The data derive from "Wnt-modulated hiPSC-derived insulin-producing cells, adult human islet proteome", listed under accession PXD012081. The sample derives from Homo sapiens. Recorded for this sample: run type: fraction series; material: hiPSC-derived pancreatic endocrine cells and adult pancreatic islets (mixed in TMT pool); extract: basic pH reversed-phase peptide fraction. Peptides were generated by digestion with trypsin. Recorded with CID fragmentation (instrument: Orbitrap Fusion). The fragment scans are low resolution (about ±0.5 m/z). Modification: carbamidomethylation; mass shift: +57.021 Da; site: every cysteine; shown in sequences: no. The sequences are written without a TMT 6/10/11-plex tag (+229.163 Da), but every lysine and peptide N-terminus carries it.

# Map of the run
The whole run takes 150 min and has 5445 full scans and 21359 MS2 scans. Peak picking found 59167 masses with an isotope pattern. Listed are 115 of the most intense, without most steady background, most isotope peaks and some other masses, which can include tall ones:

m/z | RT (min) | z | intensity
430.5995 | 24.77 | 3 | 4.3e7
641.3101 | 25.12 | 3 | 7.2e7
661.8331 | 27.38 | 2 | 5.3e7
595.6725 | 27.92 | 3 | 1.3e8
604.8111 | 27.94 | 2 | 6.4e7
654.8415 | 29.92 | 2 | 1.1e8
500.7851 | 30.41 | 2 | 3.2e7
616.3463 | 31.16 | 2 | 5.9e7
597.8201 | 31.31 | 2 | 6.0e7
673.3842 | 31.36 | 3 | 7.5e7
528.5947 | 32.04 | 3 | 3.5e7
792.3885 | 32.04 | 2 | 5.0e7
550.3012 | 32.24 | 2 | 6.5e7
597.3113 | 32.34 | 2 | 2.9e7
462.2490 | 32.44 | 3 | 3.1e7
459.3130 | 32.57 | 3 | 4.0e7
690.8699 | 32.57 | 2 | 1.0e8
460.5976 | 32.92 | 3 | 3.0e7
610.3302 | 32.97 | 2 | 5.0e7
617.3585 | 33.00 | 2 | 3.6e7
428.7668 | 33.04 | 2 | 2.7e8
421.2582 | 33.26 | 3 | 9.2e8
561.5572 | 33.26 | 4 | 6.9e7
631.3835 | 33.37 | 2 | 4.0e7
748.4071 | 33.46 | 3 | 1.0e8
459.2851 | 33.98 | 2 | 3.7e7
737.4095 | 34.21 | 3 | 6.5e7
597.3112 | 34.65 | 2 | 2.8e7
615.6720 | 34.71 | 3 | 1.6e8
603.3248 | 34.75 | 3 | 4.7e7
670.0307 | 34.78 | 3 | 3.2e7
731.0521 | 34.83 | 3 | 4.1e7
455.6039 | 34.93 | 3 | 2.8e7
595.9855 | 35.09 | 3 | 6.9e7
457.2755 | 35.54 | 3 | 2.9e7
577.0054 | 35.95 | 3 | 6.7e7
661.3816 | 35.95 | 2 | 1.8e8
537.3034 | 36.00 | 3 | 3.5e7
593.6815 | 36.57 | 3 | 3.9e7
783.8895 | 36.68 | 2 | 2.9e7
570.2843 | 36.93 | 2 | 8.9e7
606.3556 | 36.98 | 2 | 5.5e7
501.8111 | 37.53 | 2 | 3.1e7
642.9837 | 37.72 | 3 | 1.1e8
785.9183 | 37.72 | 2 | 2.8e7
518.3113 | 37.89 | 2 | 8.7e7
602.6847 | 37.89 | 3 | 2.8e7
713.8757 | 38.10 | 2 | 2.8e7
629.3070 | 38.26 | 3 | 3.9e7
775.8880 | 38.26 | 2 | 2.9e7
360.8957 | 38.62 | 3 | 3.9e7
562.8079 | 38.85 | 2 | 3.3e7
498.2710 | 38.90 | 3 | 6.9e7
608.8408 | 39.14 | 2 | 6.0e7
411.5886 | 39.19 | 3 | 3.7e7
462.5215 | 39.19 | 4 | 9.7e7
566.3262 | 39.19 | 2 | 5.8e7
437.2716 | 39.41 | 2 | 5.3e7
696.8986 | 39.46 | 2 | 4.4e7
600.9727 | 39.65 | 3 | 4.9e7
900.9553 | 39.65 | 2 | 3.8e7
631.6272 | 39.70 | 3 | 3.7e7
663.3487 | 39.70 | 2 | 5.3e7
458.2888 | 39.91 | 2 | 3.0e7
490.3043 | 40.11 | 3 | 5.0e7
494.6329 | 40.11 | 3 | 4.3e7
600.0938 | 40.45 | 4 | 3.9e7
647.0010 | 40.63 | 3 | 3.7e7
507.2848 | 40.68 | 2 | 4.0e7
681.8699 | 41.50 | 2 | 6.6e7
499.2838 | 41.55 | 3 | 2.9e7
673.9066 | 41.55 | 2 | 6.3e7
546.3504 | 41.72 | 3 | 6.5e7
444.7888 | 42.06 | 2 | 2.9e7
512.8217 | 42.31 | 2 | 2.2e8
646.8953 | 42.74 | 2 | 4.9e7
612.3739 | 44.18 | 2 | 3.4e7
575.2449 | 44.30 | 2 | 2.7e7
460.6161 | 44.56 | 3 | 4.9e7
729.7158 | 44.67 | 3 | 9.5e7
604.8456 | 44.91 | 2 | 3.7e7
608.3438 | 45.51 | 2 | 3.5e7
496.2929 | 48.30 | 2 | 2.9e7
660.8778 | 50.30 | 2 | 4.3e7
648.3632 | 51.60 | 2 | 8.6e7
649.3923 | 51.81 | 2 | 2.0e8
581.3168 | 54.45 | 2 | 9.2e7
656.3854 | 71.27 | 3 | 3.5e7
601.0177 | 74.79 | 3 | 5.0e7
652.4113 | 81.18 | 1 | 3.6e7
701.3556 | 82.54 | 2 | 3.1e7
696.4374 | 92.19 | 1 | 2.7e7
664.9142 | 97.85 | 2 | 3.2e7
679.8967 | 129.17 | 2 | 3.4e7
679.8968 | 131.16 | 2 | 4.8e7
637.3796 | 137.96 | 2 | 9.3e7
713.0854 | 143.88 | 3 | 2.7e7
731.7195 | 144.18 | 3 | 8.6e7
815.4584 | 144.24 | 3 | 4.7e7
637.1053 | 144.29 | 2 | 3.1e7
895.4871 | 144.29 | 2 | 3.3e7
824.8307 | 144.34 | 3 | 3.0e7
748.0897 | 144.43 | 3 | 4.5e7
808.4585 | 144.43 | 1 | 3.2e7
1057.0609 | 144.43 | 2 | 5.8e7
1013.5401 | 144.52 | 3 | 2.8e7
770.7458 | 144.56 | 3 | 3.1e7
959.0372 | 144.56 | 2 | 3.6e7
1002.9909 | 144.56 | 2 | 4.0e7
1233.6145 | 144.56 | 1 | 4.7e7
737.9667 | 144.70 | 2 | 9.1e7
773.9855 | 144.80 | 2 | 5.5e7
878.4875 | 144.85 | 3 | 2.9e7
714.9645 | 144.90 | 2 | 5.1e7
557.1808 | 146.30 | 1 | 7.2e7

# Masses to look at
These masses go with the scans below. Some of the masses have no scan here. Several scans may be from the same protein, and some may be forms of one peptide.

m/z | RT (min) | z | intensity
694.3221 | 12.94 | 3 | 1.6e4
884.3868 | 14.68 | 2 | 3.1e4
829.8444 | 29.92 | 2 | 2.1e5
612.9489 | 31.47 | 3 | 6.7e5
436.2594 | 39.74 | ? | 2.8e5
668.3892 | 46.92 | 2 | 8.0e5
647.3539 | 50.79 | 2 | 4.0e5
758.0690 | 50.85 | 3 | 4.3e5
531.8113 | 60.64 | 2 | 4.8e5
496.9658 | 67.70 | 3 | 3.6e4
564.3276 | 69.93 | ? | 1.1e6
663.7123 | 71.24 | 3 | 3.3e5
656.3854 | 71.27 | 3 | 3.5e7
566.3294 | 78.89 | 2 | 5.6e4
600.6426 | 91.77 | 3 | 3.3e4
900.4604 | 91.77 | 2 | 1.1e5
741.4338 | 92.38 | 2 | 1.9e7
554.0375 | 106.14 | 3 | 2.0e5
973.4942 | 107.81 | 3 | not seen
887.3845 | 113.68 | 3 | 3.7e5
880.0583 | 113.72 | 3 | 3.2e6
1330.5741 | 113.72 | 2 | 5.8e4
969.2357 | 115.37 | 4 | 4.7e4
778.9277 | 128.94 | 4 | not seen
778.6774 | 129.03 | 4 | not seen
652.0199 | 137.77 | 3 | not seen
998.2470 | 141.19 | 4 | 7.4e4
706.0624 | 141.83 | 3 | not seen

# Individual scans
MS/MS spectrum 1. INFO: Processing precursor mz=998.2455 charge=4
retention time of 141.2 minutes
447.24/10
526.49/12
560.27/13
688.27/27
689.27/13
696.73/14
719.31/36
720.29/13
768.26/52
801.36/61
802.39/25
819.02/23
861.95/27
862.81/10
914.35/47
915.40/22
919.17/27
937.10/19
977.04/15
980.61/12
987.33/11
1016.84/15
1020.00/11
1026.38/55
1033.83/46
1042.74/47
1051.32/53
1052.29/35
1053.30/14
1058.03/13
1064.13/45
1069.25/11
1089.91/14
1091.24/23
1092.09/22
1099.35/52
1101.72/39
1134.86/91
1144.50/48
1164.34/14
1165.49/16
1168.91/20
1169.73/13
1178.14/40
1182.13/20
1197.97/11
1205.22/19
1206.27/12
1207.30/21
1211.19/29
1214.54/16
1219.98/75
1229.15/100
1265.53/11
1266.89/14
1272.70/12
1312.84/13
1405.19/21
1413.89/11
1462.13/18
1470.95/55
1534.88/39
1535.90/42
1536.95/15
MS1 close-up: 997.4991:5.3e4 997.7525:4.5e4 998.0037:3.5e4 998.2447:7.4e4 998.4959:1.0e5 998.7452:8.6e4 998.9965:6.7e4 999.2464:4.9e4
Proposed sequence: TVSSDGCSTPSREEGGCSLASTPATTLHLLQLSGQR
Confidence: high
Competing matches: none found
Peak assignments: 447.24 y4; 526.49 y9(2+); 560.27 y5; 688.27 y6; 689.27 y6 13C; 719.31 b5; 720.29 b5 13C; 801.36 y7; 802.39 y7 13C; 861.95 b14(2+) or y16(2+); 914.35 y8; 915.40 y8 13C; 1026.38 b28(3+); 1042.74 b18(2+); 1051.32 y9; 1052.29 y9 13C; 1064.13 b29(3+); 1089.91 b19-18(2+); 1091.24 y31(3+); 1099.35 b19(2+); 1101.72 b30(3+); 1134.86 y22(2+) or b20(2+); 1144.50 b31(3+); 1168.91 b21-18(2+); 1178.14 b21(2+); 1211.19 b33(3+); 1265.53 y11; 1272.70 b35(3+); 1312.84 b24(2+); 1413.89 b26(2+); 1534.88 y14; 1535.90 y14 13C

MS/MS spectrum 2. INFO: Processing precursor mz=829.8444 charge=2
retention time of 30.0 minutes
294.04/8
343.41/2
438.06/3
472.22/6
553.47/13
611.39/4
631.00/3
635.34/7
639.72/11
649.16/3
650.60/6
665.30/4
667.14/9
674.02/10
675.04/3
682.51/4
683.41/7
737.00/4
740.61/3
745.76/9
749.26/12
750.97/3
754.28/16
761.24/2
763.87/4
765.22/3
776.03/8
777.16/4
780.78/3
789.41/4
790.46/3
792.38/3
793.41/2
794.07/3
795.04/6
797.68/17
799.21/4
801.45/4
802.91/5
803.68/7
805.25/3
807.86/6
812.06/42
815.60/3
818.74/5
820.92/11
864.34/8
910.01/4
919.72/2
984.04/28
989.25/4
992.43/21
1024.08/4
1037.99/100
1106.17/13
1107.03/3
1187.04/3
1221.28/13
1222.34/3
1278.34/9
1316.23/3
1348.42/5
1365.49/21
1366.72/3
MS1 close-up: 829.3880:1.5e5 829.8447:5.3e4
Proposed sequence: IEYNDQNDGSCD
Confidence: high
Competing matches: none found
Peak assignments: 294.04 y2; 438.06 y4; 472.22 b2; 635.34 b3; 649.16 y6-18; 667.14 y6; 749.26 b4; 795.04 y7; 820.92 precursor-18(2+); 864.34 b5; 992.43 b6; 1221.28 b8; 1222.34 b8 13C; 1278.34 b9; 1316.23 y11; 1348.42 b10-17; 1365.49 b10

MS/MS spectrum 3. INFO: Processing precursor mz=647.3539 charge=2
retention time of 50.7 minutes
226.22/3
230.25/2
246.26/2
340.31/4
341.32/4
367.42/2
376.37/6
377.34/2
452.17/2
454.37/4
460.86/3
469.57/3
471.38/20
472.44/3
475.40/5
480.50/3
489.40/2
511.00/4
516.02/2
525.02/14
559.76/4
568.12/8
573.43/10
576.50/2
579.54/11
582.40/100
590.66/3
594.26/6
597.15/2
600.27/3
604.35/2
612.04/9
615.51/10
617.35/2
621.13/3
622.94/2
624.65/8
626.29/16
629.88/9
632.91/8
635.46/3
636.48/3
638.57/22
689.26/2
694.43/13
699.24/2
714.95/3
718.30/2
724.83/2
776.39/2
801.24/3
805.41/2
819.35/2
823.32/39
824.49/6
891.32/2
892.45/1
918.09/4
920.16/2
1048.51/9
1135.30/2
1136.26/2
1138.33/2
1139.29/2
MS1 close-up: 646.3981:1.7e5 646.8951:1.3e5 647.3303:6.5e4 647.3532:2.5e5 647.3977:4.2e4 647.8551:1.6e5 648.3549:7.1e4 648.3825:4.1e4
Proposed sequence: none found

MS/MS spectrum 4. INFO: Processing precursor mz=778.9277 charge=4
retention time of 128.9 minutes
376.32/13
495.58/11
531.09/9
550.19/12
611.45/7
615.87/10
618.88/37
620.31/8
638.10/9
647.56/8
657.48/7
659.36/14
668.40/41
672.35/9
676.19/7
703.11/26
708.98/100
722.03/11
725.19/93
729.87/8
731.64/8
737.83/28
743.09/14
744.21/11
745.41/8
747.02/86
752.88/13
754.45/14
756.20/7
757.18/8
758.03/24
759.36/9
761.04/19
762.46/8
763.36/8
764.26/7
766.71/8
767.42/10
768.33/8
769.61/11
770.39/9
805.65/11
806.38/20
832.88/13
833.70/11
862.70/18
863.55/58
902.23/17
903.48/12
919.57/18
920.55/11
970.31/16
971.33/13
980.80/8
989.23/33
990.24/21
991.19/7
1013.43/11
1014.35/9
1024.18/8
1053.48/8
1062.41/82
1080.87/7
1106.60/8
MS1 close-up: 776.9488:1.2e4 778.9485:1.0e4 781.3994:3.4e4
Proposed sequence: TVNDDQSPSTLNYLVHLQ[+0.9840]ERPVK
Confidence: low
Competing matches: TVNDDQSPSTLNYLVHLQERPVK via the M+1 peak - very low
Peak assignments, assuming the first: 376.32 y1; 618.88 y8(2+); 647.56 y14(3+); 659.36 b4; 668.40 y9(2+); 708.98 y16(3+); 725.19 y10(2+); 737.83 y17(3+); 756.20 b5-18; 757.18 b5-17; 806.38 y11(2+); 832.88 b13(2+); 863.55 y12(2+); 902.23 b6; 989.23 b7; 990.24 b7 13C; 1062.41 y16(2+)

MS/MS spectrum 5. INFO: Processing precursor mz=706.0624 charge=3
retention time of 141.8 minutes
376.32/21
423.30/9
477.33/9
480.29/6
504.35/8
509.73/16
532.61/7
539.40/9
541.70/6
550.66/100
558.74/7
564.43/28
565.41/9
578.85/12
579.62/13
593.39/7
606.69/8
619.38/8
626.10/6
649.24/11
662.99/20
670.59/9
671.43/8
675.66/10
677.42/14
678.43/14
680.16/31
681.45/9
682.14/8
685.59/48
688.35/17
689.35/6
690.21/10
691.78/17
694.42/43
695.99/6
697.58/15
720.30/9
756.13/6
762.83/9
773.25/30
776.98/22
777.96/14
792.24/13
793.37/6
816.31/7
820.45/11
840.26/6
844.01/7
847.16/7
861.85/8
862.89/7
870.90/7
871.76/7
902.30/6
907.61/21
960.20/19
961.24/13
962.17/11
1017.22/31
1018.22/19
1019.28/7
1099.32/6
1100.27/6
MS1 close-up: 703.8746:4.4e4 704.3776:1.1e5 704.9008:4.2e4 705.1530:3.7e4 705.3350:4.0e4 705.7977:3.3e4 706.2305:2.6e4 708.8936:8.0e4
Proposed sequence: AVSAECLGPPLDISTK
Confidence: high
Competing matches: none found
Peak assignments: 376.32 y1; 477.33 y2; 550.66 y8(2+); 564.43 y3; 565.41 y3 13C; 578.85 y9(2+); 662.99 b11(2+); 677.42 y4; 720.30 b12(2+); 776.98 b13(2+); 792.24 y5; 793.37 y5 13C; 820.45 b14(2+); 847.16 b6; 861.85 b15-18(2+); 870.90 b15(2+); 960.20 b7; 961.24 b7 13C; 1017.22 b8; 1018.22 b8 13C

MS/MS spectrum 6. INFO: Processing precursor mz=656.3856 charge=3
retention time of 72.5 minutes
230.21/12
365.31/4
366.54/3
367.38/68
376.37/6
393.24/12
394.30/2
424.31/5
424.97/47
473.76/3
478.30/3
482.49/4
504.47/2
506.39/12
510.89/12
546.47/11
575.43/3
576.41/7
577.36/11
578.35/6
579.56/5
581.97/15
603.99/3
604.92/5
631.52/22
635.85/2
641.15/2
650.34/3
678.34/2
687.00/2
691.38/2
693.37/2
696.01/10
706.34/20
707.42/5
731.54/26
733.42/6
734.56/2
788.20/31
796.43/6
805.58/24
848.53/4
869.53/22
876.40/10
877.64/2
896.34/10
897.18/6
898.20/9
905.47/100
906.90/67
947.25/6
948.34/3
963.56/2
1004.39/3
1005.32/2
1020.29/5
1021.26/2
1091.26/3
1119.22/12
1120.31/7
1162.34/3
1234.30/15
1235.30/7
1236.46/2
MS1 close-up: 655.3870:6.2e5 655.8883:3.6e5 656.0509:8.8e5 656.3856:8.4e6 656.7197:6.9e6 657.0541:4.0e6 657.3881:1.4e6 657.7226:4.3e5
Proposed sequence: YLAEVAAGDDKK
Confidence: high
Competing matches: none found
Peak assignments: 365.31 a1; 367.38 y2(2+); 376.37 y1; 393.24 b1; 394.30 b1 13C; 424.97 y3(2+); 478.30 a2; 506.39 b2; 510.89 y5(2+); 546.47 y6(2+); 577.36 b3; 581.97 y7(2+); 631.52 y8(2+); 696.01 y9(2+); 706.34 b4; 707.42 b4 13C; 731.54 y10(2+); 733.42 y2; 734.56 y2 13C; 788.20 y11(2+); 796.43 b11(2+); 805.58 b5; 848.53 y3; 876.40 b6; 963.56 y4; 1004.39 b8

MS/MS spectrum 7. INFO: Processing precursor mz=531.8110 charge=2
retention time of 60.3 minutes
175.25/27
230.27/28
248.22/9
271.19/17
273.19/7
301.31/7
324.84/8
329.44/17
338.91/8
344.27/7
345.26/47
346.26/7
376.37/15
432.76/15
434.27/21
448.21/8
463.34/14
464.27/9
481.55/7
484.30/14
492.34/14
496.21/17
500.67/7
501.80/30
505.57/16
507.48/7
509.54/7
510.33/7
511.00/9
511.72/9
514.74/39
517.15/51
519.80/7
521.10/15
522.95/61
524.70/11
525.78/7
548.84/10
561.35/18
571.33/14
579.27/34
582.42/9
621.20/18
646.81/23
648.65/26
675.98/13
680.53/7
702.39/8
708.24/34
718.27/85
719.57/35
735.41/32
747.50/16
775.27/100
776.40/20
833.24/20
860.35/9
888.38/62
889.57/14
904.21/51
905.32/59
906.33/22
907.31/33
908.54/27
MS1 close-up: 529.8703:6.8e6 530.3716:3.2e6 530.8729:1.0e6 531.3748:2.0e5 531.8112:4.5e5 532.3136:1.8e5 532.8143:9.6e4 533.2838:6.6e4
Proposed sequence: DFSPVLR
Confidence: high
Competing matches: none found
Peak assignments: 175.25 y1; 271.19 y2-17; 345.26 b1; 484.30 y4; 492.34 b2; 522.95 precursor-18(2+); 561.35 b3-18; 571.33 y5; 579.27 b3; 718.27 y6; 775.27 b5; 776.40 b5 13C; 888.38 b6; 889.57 b6 13C

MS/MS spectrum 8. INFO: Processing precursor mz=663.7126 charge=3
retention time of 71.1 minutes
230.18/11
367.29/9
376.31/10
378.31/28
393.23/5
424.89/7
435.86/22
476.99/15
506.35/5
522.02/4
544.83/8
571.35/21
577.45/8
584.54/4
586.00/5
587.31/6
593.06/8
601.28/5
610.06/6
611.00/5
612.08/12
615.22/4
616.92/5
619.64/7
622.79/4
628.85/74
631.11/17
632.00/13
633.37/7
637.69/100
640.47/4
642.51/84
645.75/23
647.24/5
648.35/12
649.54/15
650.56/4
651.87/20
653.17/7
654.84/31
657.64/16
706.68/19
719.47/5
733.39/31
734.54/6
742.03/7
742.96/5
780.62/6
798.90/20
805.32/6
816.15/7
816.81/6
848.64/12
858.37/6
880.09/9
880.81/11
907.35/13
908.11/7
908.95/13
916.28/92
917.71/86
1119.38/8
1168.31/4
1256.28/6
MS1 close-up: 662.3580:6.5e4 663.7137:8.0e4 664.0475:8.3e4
Compared with scan 6, this peptide measures about 21.98 Da heavier. Recurring here: that scan's b1, b2, b3, y1, y2, y2(2+), y3 and y3(2+). Moved by the same mass, divided by the ion's charge: that scan's y5(2+) to 522.02, y7(2+) to 593.06, y8(2+) to 642.51.
Proposed sequence: YLAEVAAGDDKK plus a sodium ion in place of a proton (+21.982 Da), site not determined
Confidence: fairly high
Competing matches: none found
Peak assignments: 367.29 y2(2+); 376.31 y1; 393.23 b1; 424.89 y3(2+); 506.35 b2; 522.02 y5(2+); 571.35 b9(2+); 577.45 b3; 593.06 y7(2+); 628.85 b10(2+); 642.51 y8(2+); 706.68 b4 or y9(2+); 733.39 y2; 734.54 y2 13C; 848.64 y3

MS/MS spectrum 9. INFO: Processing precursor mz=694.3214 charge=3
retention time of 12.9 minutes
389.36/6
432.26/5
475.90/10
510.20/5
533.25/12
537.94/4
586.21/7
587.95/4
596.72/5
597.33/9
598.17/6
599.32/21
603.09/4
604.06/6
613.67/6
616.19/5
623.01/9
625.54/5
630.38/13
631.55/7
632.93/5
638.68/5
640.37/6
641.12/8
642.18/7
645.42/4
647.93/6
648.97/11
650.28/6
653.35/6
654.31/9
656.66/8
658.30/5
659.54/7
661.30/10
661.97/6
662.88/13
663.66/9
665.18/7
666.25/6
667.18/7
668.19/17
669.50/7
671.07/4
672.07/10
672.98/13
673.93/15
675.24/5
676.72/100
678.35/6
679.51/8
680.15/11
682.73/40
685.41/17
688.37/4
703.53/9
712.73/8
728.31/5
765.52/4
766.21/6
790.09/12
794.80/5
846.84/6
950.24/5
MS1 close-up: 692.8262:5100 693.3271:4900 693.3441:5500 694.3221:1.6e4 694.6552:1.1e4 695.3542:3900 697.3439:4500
Proposed sequence: N[+0.9840]QGGYGGSSSSSSYGSGRR
Confidence: very low
Competing matches: NQGGYGGSSSSSSYGSGR[+0.9840]R - very low; NQ[+0.9840]GGYGGSSSSSSYGSGRR - very low
Peak assignments, assuming the first: no assignments

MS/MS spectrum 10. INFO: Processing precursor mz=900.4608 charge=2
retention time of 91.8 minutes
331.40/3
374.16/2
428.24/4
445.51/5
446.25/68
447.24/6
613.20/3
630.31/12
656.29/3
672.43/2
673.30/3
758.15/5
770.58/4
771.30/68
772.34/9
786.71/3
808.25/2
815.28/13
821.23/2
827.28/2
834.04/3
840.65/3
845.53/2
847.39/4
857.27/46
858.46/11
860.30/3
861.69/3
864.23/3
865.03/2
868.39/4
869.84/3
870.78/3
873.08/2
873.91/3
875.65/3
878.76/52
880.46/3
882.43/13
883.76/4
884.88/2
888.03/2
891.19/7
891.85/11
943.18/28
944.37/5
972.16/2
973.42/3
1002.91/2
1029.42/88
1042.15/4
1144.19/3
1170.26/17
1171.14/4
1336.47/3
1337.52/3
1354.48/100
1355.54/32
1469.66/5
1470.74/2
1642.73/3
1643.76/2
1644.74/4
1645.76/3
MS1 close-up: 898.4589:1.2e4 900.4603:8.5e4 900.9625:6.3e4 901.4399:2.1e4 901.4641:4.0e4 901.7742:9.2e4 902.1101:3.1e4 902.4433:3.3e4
Proposed sequence: TDPLDGDVQPATWR
Confidence: high
Competing matches: none found
Peak assignments: 428.24 b2-18; 446.25 b2; 447.24 b2 13C; 613.20 y5-17; 630.31 y5; 656.29 b4; 758.15 y6; 771.30 b5; 772.34 b5 13C; 857.27 y7; 858.46 y7 13C; 943.18 b7; 944.37 b7 13C; 1029.42 y9; 1170.26 b9; 1171.14 b9 13C; 1336.47 y12-18; 1354.48 y12; 1355.54 y12 13C; 1469.66 y13; 1470.74 y13 13C

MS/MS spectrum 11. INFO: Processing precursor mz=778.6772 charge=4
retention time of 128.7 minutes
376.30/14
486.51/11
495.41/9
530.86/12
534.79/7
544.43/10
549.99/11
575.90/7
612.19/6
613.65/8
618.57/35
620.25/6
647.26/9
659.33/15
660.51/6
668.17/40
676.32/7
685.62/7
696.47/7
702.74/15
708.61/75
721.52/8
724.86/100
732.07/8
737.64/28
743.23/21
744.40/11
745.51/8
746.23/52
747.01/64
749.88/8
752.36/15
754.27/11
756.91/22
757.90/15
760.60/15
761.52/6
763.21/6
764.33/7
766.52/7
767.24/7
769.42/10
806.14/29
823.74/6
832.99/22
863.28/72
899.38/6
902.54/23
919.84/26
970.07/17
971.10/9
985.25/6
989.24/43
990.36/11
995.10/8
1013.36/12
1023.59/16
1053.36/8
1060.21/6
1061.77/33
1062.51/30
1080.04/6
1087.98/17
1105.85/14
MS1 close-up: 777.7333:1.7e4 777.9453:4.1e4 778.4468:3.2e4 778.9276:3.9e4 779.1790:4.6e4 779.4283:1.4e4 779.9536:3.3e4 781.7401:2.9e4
Proposed sequence: TVNDDQSPSTLNYLVHLQERPVK
Confidence: high
Competing matches: none found
Peak assignments: 376.30 y1; 544.43 b3; 549.99 y7(2+); 618.57 y8(2+); 647.26 y14(3+); 659.33 b4; 660.51 b4 13C; 668.17 y9(2+); 708.61 y16(3+); 737.64 y17(3+); 806.14 y11(2+); 832.99 b13(2+); 863.28 y12(2+); 902.54 b6; 919.84 y13(2+); 970.07 y14(2+); 989.24 b7; 990.36 b7 13C; 1061.77 y16(2+); 1105.85 y17(2+)

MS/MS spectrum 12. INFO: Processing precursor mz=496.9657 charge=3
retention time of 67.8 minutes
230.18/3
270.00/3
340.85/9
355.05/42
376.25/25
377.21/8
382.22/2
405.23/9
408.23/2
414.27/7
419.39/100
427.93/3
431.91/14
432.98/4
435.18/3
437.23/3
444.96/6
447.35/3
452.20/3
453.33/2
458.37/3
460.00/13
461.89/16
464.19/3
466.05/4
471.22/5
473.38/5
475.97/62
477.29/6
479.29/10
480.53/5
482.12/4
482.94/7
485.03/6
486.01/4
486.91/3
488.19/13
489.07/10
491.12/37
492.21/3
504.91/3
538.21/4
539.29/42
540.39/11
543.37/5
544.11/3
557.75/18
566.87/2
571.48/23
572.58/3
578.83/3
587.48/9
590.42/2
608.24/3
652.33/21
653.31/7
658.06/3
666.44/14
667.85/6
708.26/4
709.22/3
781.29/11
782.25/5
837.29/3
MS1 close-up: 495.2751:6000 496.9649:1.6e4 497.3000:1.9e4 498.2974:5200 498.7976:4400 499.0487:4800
Proposed sequence: no reliable match

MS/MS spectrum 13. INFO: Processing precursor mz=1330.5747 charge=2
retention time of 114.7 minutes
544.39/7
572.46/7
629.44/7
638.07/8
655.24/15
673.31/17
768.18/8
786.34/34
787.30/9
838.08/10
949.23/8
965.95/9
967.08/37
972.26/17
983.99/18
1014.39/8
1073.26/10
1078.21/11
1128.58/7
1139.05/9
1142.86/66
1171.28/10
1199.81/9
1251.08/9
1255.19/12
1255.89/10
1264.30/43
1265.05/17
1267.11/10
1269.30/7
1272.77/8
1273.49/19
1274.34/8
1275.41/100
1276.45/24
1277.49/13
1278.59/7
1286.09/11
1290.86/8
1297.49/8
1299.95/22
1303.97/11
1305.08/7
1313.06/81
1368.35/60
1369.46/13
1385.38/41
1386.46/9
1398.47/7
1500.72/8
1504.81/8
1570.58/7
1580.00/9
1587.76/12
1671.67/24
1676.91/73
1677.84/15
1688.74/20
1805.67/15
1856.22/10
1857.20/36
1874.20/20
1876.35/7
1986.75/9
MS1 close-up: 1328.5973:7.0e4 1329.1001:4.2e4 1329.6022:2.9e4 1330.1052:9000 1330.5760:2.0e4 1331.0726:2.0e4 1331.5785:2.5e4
Proposed sequence: DNLTLWTSDTQGDEAEAGEGGEN and a sodium ion in place of a proton (+21.982 Da), position not fixed by the fragments
Confidence: fairly high
Competing matches: none found
Peak assignments: 544.39 a3; 572.46 b3; 638.07 y7-17; 655.24 y7 or b4-18; 673.31 b4; 768.18 b5-18; 786.34 b5; 787.30 b5 13C; 838.08 y9-17; 972.26 b6; 1073.26 b7; 1275.41 b9; 1276.45 b9 13C; 1368.35 y14-17; 1369.46 y14-17 13C; 1385.38 y14; 1386.46 y14 13C; 1504.81 b11; 1570.58 y16-17; 1676.91 b13; 1677.84 b13 13C; 1688.74 y17; 1805.67 b14

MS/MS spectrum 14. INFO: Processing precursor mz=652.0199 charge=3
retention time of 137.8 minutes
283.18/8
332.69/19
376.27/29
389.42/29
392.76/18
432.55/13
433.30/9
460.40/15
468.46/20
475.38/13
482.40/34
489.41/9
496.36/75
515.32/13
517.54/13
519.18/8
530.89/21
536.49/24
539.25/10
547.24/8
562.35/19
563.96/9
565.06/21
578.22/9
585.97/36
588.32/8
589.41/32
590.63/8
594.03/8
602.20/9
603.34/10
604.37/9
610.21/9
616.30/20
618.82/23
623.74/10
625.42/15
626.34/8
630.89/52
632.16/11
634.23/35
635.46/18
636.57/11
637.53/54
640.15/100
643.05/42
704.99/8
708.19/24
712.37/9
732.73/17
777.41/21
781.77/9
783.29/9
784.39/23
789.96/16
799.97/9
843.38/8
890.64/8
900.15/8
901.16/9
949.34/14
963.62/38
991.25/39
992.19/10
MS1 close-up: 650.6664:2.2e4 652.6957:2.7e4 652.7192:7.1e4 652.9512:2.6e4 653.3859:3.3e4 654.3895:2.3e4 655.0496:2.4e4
Proposed sequence: TPHVLWPWGCDK
Confidence: medium
Competing matches: none found
Peak assignments: 283.18 b3(2+); 332.69 b4(2+); 376.27 y1; 389.42 b5(2+); 482.40 b6(2+); 496.36 y6(2+); 530.89 b7(2+); 547.24 b3-18; 589.41 y7(2+); 623.74 b8(2+); 708.19 y4; 777.41 b5; 789.96 b11(2+); 963.62 b6; 991.25 y6; 992.19 y6 13C

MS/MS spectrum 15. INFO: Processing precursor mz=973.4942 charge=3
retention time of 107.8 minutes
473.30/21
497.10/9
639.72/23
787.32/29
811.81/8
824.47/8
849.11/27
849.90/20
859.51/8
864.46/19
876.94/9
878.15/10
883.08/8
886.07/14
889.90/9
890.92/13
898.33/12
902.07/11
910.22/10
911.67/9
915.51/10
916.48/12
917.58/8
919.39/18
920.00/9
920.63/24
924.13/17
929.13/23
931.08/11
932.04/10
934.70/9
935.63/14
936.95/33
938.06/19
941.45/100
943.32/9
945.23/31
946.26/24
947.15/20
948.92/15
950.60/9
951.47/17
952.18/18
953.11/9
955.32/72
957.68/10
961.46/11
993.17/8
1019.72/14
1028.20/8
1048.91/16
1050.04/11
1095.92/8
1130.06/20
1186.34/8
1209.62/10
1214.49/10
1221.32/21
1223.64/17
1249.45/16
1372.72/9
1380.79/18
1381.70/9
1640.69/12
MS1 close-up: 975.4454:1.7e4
Proposed sequence: IEYNDQNDGSCDVKYWPK
Confidence: fairly high
Competing matches: none found
Peak assignments: 473.30 y2; 639.72 b9(2+); 859.51 y17(3+); 864.46 b5; 955.32 y12-18(2+) or y12-17(2+); 1028.20 y13(2+); 1048.91 b14(2+); 1223.64 b16(2+); 1640.69 b12

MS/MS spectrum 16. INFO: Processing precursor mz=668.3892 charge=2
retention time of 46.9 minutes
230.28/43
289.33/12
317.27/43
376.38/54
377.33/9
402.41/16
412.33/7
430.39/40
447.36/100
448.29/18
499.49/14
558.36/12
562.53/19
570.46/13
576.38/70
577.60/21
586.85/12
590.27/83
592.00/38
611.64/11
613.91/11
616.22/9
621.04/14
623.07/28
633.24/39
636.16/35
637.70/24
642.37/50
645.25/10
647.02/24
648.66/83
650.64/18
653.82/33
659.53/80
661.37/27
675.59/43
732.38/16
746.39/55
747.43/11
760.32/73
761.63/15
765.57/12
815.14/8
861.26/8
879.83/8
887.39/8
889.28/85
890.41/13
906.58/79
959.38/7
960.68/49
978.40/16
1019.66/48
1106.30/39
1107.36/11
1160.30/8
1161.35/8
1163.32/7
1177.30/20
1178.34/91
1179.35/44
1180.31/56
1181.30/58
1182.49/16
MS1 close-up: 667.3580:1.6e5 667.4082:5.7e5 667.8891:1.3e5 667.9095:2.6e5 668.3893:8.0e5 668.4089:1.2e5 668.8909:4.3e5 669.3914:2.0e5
Proposed sequence: SLCAVEAK
Confidence: high
Competing matches: none found
Peak assignments: 289.33 a1; 317.27 b1; 376.38 y1; 377.33 y1 13C; 402.41 a2; 412.33 b2-18; 430.39 b2; 447.36 y2; 448.29 y2 13C; 558.36 y3-18; 562.53 a3; 576.38 y3; 590.27 b3; 659.53 precursor-18(2+); 661.37 b4; 675.59 y4; 746.39 y5; 747.43 y5 13C; 906.58 y6; 960.68 b7; 1019.66 y7

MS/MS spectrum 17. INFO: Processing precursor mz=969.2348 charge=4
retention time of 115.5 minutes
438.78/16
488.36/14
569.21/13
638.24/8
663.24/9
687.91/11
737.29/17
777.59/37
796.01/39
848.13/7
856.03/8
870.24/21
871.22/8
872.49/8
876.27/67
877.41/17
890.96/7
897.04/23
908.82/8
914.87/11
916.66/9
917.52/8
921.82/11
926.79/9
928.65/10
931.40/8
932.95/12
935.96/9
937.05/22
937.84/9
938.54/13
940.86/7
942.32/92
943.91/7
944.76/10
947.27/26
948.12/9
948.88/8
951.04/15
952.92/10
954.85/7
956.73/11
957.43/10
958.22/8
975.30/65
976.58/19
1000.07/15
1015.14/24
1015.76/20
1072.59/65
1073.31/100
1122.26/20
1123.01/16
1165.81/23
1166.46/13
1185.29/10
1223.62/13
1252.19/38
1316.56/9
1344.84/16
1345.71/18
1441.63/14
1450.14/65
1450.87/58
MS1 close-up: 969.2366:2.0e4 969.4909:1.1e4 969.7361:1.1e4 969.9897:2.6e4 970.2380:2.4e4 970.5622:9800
Proposed sequence: SSMQNVVPIGEGDSVDVPQDSESQLQEQEKR
Confidence: high
Competing matches: none found
Peak assignments: 663.24 b4; 687.91 y9(2+); 777.59 y18(3+) or b5; 796.01 y11(2+); 876.27 b6; 877.41 b6 13C; 957.43 b7-18; 975.30 b7; 1015.76 y15(2+); 1072.59 b8; 1073.31 y16(2+); 1166.46 y18(2+); 1223.62 y19(2+); 1252.19 y20(2+); 1316.56 y21(2+); 1450.14 y24(2+)

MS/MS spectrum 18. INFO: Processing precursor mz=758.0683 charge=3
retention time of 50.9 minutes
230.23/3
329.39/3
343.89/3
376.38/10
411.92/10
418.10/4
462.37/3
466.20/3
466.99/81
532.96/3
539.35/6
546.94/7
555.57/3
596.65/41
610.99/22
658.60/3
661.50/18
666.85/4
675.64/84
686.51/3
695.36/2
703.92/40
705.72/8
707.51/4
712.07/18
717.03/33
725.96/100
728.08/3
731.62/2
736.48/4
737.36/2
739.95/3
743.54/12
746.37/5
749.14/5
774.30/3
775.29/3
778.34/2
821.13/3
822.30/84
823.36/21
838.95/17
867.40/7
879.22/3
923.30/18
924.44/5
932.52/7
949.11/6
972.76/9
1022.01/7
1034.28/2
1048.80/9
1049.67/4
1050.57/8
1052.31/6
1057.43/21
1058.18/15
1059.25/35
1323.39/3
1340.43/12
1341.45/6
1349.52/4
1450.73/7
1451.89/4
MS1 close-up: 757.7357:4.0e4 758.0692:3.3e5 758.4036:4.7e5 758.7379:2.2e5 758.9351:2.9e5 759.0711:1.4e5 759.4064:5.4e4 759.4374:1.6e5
Proposed sequence: VKMDCQETPEGYK
Confidence: high
Competing matches: none found
Peak assignments: 376.38 y1; 411.92 y5(2+); 462.37 y6(2+); 466.99 b4(2+); 539.35 y2; 610.99 b6(2+); 675.64 b7(2+); 686.51 b2; 717.03 b8-18(2+); 725.96 b8(2+); 774.30 b9(2+); 822.30 y5; 823.36 y5 13C; 838.95 b10(2+); 867.40 b11(2+); 923.30 y6; 924.44 y6 13C; 932.52 b4; 949.11 b12(2+); 972.76 y12(2+); 1052.31 y7; 1340.43 y9; 1341.45 y9 13C; 1349.52 b7; 1450.73 b8; 1451.89 b8 13C

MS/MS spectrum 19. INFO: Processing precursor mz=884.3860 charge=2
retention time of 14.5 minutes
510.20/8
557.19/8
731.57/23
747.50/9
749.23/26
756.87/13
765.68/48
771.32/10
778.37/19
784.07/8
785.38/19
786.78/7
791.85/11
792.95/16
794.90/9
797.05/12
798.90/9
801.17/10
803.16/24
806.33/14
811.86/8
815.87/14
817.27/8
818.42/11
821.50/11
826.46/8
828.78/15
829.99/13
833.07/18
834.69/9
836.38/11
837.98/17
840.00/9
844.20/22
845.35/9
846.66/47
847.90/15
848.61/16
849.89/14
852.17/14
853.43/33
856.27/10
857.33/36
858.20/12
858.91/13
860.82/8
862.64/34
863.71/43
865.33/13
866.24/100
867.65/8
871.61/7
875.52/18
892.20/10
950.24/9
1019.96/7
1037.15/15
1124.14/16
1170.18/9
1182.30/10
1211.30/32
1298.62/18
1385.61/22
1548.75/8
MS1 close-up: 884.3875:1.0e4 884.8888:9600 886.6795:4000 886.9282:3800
Proposed sequence: NQGGYGGSSSSSSYGSG
Confidence: high
Competing matches: none found
Peak assignments: 557.19 y6; 749.23 b5; 778.37 a6; 806.33 b6; 818.42 y9; 863.71 b7; 875.52 precursor-18(2+); 950.24 b8; 1182.30 y13; 1211.30 b11; 1298.62 b12; 1385.61 b13; 1548.75 b14

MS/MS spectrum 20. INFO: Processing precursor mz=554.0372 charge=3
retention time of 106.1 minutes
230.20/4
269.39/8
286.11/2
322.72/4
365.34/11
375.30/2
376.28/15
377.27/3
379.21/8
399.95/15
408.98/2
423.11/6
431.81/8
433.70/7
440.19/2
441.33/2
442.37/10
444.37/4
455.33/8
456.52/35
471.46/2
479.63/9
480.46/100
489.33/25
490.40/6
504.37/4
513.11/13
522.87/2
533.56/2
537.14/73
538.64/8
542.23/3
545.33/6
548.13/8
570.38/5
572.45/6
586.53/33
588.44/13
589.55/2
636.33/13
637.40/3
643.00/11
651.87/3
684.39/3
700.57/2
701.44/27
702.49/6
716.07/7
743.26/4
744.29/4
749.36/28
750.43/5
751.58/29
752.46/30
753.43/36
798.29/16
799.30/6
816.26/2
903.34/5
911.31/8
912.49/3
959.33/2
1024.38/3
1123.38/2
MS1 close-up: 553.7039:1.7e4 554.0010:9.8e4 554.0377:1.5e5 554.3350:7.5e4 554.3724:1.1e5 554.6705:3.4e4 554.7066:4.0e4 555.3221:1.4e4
Proposed sequence: KGISDLVLK
Confidence: high
Competing matches: none found
Peak assignments: 322.72 b2(2+); 376.28 y1; 377.27 y1 13C; 379.21 b3(2+); 399.95 y5-18(2+); 408.98 y5(2+); 480.46 b5(2+); 489.33 y2; 490.40 y2 13C; 537.14 b6(2+) or y8(2+); 548.13 precursor-18(3+); 570.38 y3-18; 586.53 b7(2+); 588.44 y3; 589.55 y3 13C; 643.00 b8(2+); 701.44 y4; 702.49 y4 13C

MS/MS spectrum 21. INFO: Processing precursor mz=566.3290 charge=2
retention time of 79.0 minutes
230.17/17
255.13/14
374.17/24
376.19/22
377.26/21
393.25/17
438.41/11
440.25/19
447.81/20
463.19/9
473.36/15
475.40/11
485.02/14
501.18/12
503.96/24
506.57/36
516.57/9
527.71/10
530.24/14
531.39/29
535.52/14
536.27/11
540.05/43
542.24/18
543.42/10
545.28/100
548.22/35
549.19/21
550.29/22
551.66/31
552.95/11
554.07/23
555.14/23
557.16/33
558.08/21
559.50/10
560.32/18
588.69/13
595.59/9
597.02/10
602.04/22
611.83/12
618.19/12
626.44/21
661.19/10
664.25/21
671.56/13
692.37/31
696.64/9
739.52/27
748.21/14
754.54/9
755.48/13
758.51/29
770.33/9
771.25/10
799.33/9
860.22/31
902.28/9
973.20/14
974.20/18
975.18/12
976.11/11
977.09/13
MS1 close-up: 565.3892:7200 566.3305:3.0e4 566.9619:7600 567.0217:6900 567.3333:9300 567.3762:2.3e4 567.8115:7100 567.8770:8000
Proposed sequence: YLWPAPR
Confidence: fairly high
Competing matches: none found
Peak assignments: 255.13 y2-17; 393.25 b1; 440.25 y4; 506.57 b2; 557.16 precursor-18(2+); 626.44 y5; 692.37 b3; 739.52 y6

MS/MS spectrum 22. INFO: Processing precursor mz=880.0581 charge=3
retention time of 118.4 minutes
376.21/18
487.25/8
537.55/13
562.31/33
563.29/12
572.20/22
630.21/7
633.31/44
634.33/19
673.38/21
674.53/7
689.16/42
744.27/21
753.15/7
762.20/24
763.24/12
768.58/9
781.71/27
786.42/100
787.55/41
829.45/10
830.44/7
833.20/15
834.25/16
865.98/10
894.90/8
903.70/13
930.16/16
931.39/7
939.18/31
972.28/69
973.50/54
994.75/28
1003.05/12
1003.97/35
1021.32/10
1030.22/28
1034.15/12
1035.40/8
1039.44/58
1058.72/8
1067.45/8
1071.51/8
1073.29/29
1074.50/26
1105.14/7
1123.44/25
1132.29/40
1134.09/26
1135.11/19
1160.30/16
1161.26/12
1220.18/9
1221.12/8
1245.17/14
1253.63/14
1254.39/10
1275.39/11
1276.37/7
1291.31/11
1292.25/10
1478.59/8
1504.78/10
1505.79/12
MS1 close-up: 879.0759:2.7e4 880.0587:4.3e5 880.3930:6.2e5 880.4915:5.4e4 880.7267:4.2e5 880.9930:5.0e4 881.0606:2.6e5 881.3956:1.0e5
Compared with scan 13, the neutral mass is about 21.98 Da lighter. The peaks in common include scan 13's b3, b4, b5, b6, b9 and b11.
Proposed sequence: DNLTLWTSDTQGDEAEAGEGGEN
Confidence: high
Competing matches: none found
Peak assignments: 376.21 y4; 487.25 y5-18; 562.31 y6; 563.29 y6 13C; 572.20 b3; 633.31 y7; 634.33 y7 13C; 673.38 b4; 674.53 b4 13C; 753.15 b11(2+); 762.20 y8; 763.24 y8 13C; 781.71 b12(2+); 786.42 b5; 787.55 b5 13C; 833.20 y9; 903.70 b14(2+); 930.16 b15-18(2+); 939.18 b15(2+); 972.28 b6; 1039.44 b17(2+); 1058.72 b18-18(2+); 1067.45 b18(2+); 1132.29 b19(2+); 1253.63 b22(2+); 1275.39 b9; 1276.37 b9 13C; 1478.59 y15; 1504.78 b11; 1505.79 b11 13C

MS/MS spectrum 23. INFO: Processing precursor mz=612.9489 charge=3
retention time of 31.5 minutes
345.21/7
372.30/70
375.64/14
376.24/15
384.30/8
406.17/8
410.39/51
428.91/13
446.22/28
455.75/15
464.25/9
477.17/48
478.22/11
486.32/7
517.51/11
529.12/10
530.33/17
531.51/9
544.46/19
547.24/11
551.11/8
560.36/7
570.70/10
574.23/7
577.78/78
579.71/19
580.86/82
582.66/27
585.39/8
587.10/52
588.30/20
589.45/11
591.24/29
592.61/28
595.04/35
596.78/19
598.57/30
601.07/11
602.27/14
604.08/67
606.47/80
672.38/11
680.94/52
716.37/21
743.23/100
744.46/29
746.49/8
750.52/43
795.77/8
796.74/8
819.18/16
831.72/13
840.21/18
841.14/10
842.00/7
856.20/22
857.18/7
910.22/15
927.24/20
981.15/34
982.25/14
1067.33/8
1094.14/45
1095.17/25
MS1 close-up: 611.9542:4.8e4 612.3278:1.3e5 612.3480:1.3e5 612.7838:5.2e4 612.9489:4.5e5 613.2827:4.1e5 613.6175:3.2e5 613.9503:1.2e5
Proposed sequence: DNAGYCALHEACAR
Confidence: high
Competing matches: none found
Peak assignments: 345.21 b1; 372.30 y6(2+); 406.17 y3; 428.91 y7(2+); 464.25 y8(2+); 477.17 y4; 478.22 y4 13C; 544.46 y9(2+); 587.10 b4; 588.30 b4 13C; 680.94 b10(2+); 716.37 b11(2+); 743.23 y6; 746.49 y13(2+); 831.72 b13(2+); 856.20 y7; 857.18 y7 13C; 910.22 b6; 927.24 y8; 981.15 b7; 982.25 b7 13C; 1094.14 b8; 1095.17 b8 13C

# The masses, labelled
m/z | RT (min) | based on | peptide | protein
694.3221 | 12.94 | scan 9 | N[+0.9840]QGGYGGSSSSSSYGSGRR (only a guess) | HNRNPA1 (or a close relative), if the peptide is right
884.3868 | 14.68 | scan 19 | NQGGYGGSSSSSSYGSG | HNRNPA1 (or a close relative)
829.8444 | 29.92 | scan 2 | IEYNDQNDGSCD | FLNB
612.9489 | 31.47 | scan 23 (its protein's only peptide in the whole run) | DNAGYCALHEACAR | BCOR (rests on one peptide)
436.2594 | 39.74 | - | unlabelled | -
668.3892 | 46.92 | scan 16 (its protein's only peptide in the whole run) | SLCAVEAK | NDNF (rests on one peptide)
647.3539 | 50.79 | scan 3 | unlabelled | -
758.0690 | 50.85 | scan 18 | VKMDCQETPEGYK | FLNB
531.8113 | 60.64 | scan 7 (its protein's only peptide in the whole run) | DFSPVLR | HSD17B2 (rests on one peptide)
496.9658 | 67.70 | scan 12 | unlabelled | -
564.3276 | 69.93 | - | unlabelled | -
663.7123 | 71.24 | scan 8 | YLAEVAAGDDKK plus a sodium ion in place of a proton (+21.982 Da), site not determined | YWHAZ
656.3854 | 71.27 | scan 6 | YLAEVAAGDDKK | YWHAZ
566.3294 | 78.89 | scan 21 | YLWPAPR | MAN2B2
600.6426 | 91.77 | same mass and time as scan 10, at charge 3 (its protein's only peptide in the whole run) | TDPLDGDVQPATWR | HGSNAT (rests on one peptide)
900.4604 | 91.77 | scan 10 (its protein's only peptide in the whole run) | TDPLDGDVQPATWR | HGSNAT (rests on one peptide)
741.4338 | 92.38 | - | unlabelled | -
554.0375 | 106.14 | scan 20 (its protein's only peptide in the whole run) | KGISDLVLK | ABCD3 (rests on one peptide)
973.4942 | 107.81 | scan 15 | IEYNDQNDGSCDVKYWPK | FLNB
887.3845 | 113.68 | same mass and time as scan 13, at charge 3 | DNLTLWTSDTQGDEAEAGEGGEN + a sodium ion in place of a proton (+21.982 Da) (site open) | YWHAZ
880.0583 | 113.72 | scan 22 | DNLTLWTSDTQGDEAEAGEGGEN | YWHAZ
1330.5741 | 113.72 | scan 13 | DNLTLWTSDTQGDEAEAGEGGEN, carrying a sodium ion in place of a proton (+21.982 Da) at an undetermined site | YWHAZ
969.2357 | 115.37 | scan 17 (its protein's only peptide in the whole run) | SSMQNVVPIGEGDSVDVPQDSESQLQEQEKR | PLEKHA6 (rests on one peptide)
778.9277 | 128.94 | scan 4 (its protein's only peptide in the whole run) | TVNDDQSPSTLNYLVHLQ[+0.9840]ERPVK (uncertain) | PIK3C2B (rests on one peptide)
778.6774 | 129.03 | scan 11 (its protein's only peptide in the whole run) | TVNDDQSPSTLNYLVHLQERPVK | PIK3C2B (rests on one peptide)
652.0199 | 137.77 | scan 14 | TPHVLWPWGCDK (uncertain) | MAN2B2, if the peptide is right
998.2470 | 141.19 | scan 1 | TVSSDGCSTPSREEGGCSLASTPATTLHLLQLSGQR | TP53BP1
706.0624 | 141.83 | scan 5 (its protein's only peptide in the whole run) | AVSAECLGPPLDISTK | KIF21B (rests on one peptide)

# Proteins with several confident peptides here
- Scans 2, 15 and 18: 3 peptides of Filamin-B (FLNB, O75369). These scans cover residues 594-611 and 2427-2439 of its 2602 residues.
- Scans 6, 8, 13 and 22: 2 peptides of 14-3-3 protein zeta/delta (YWHAZ, P63104). These scans cover residues 128-139 and 223-245 of its 245 residues.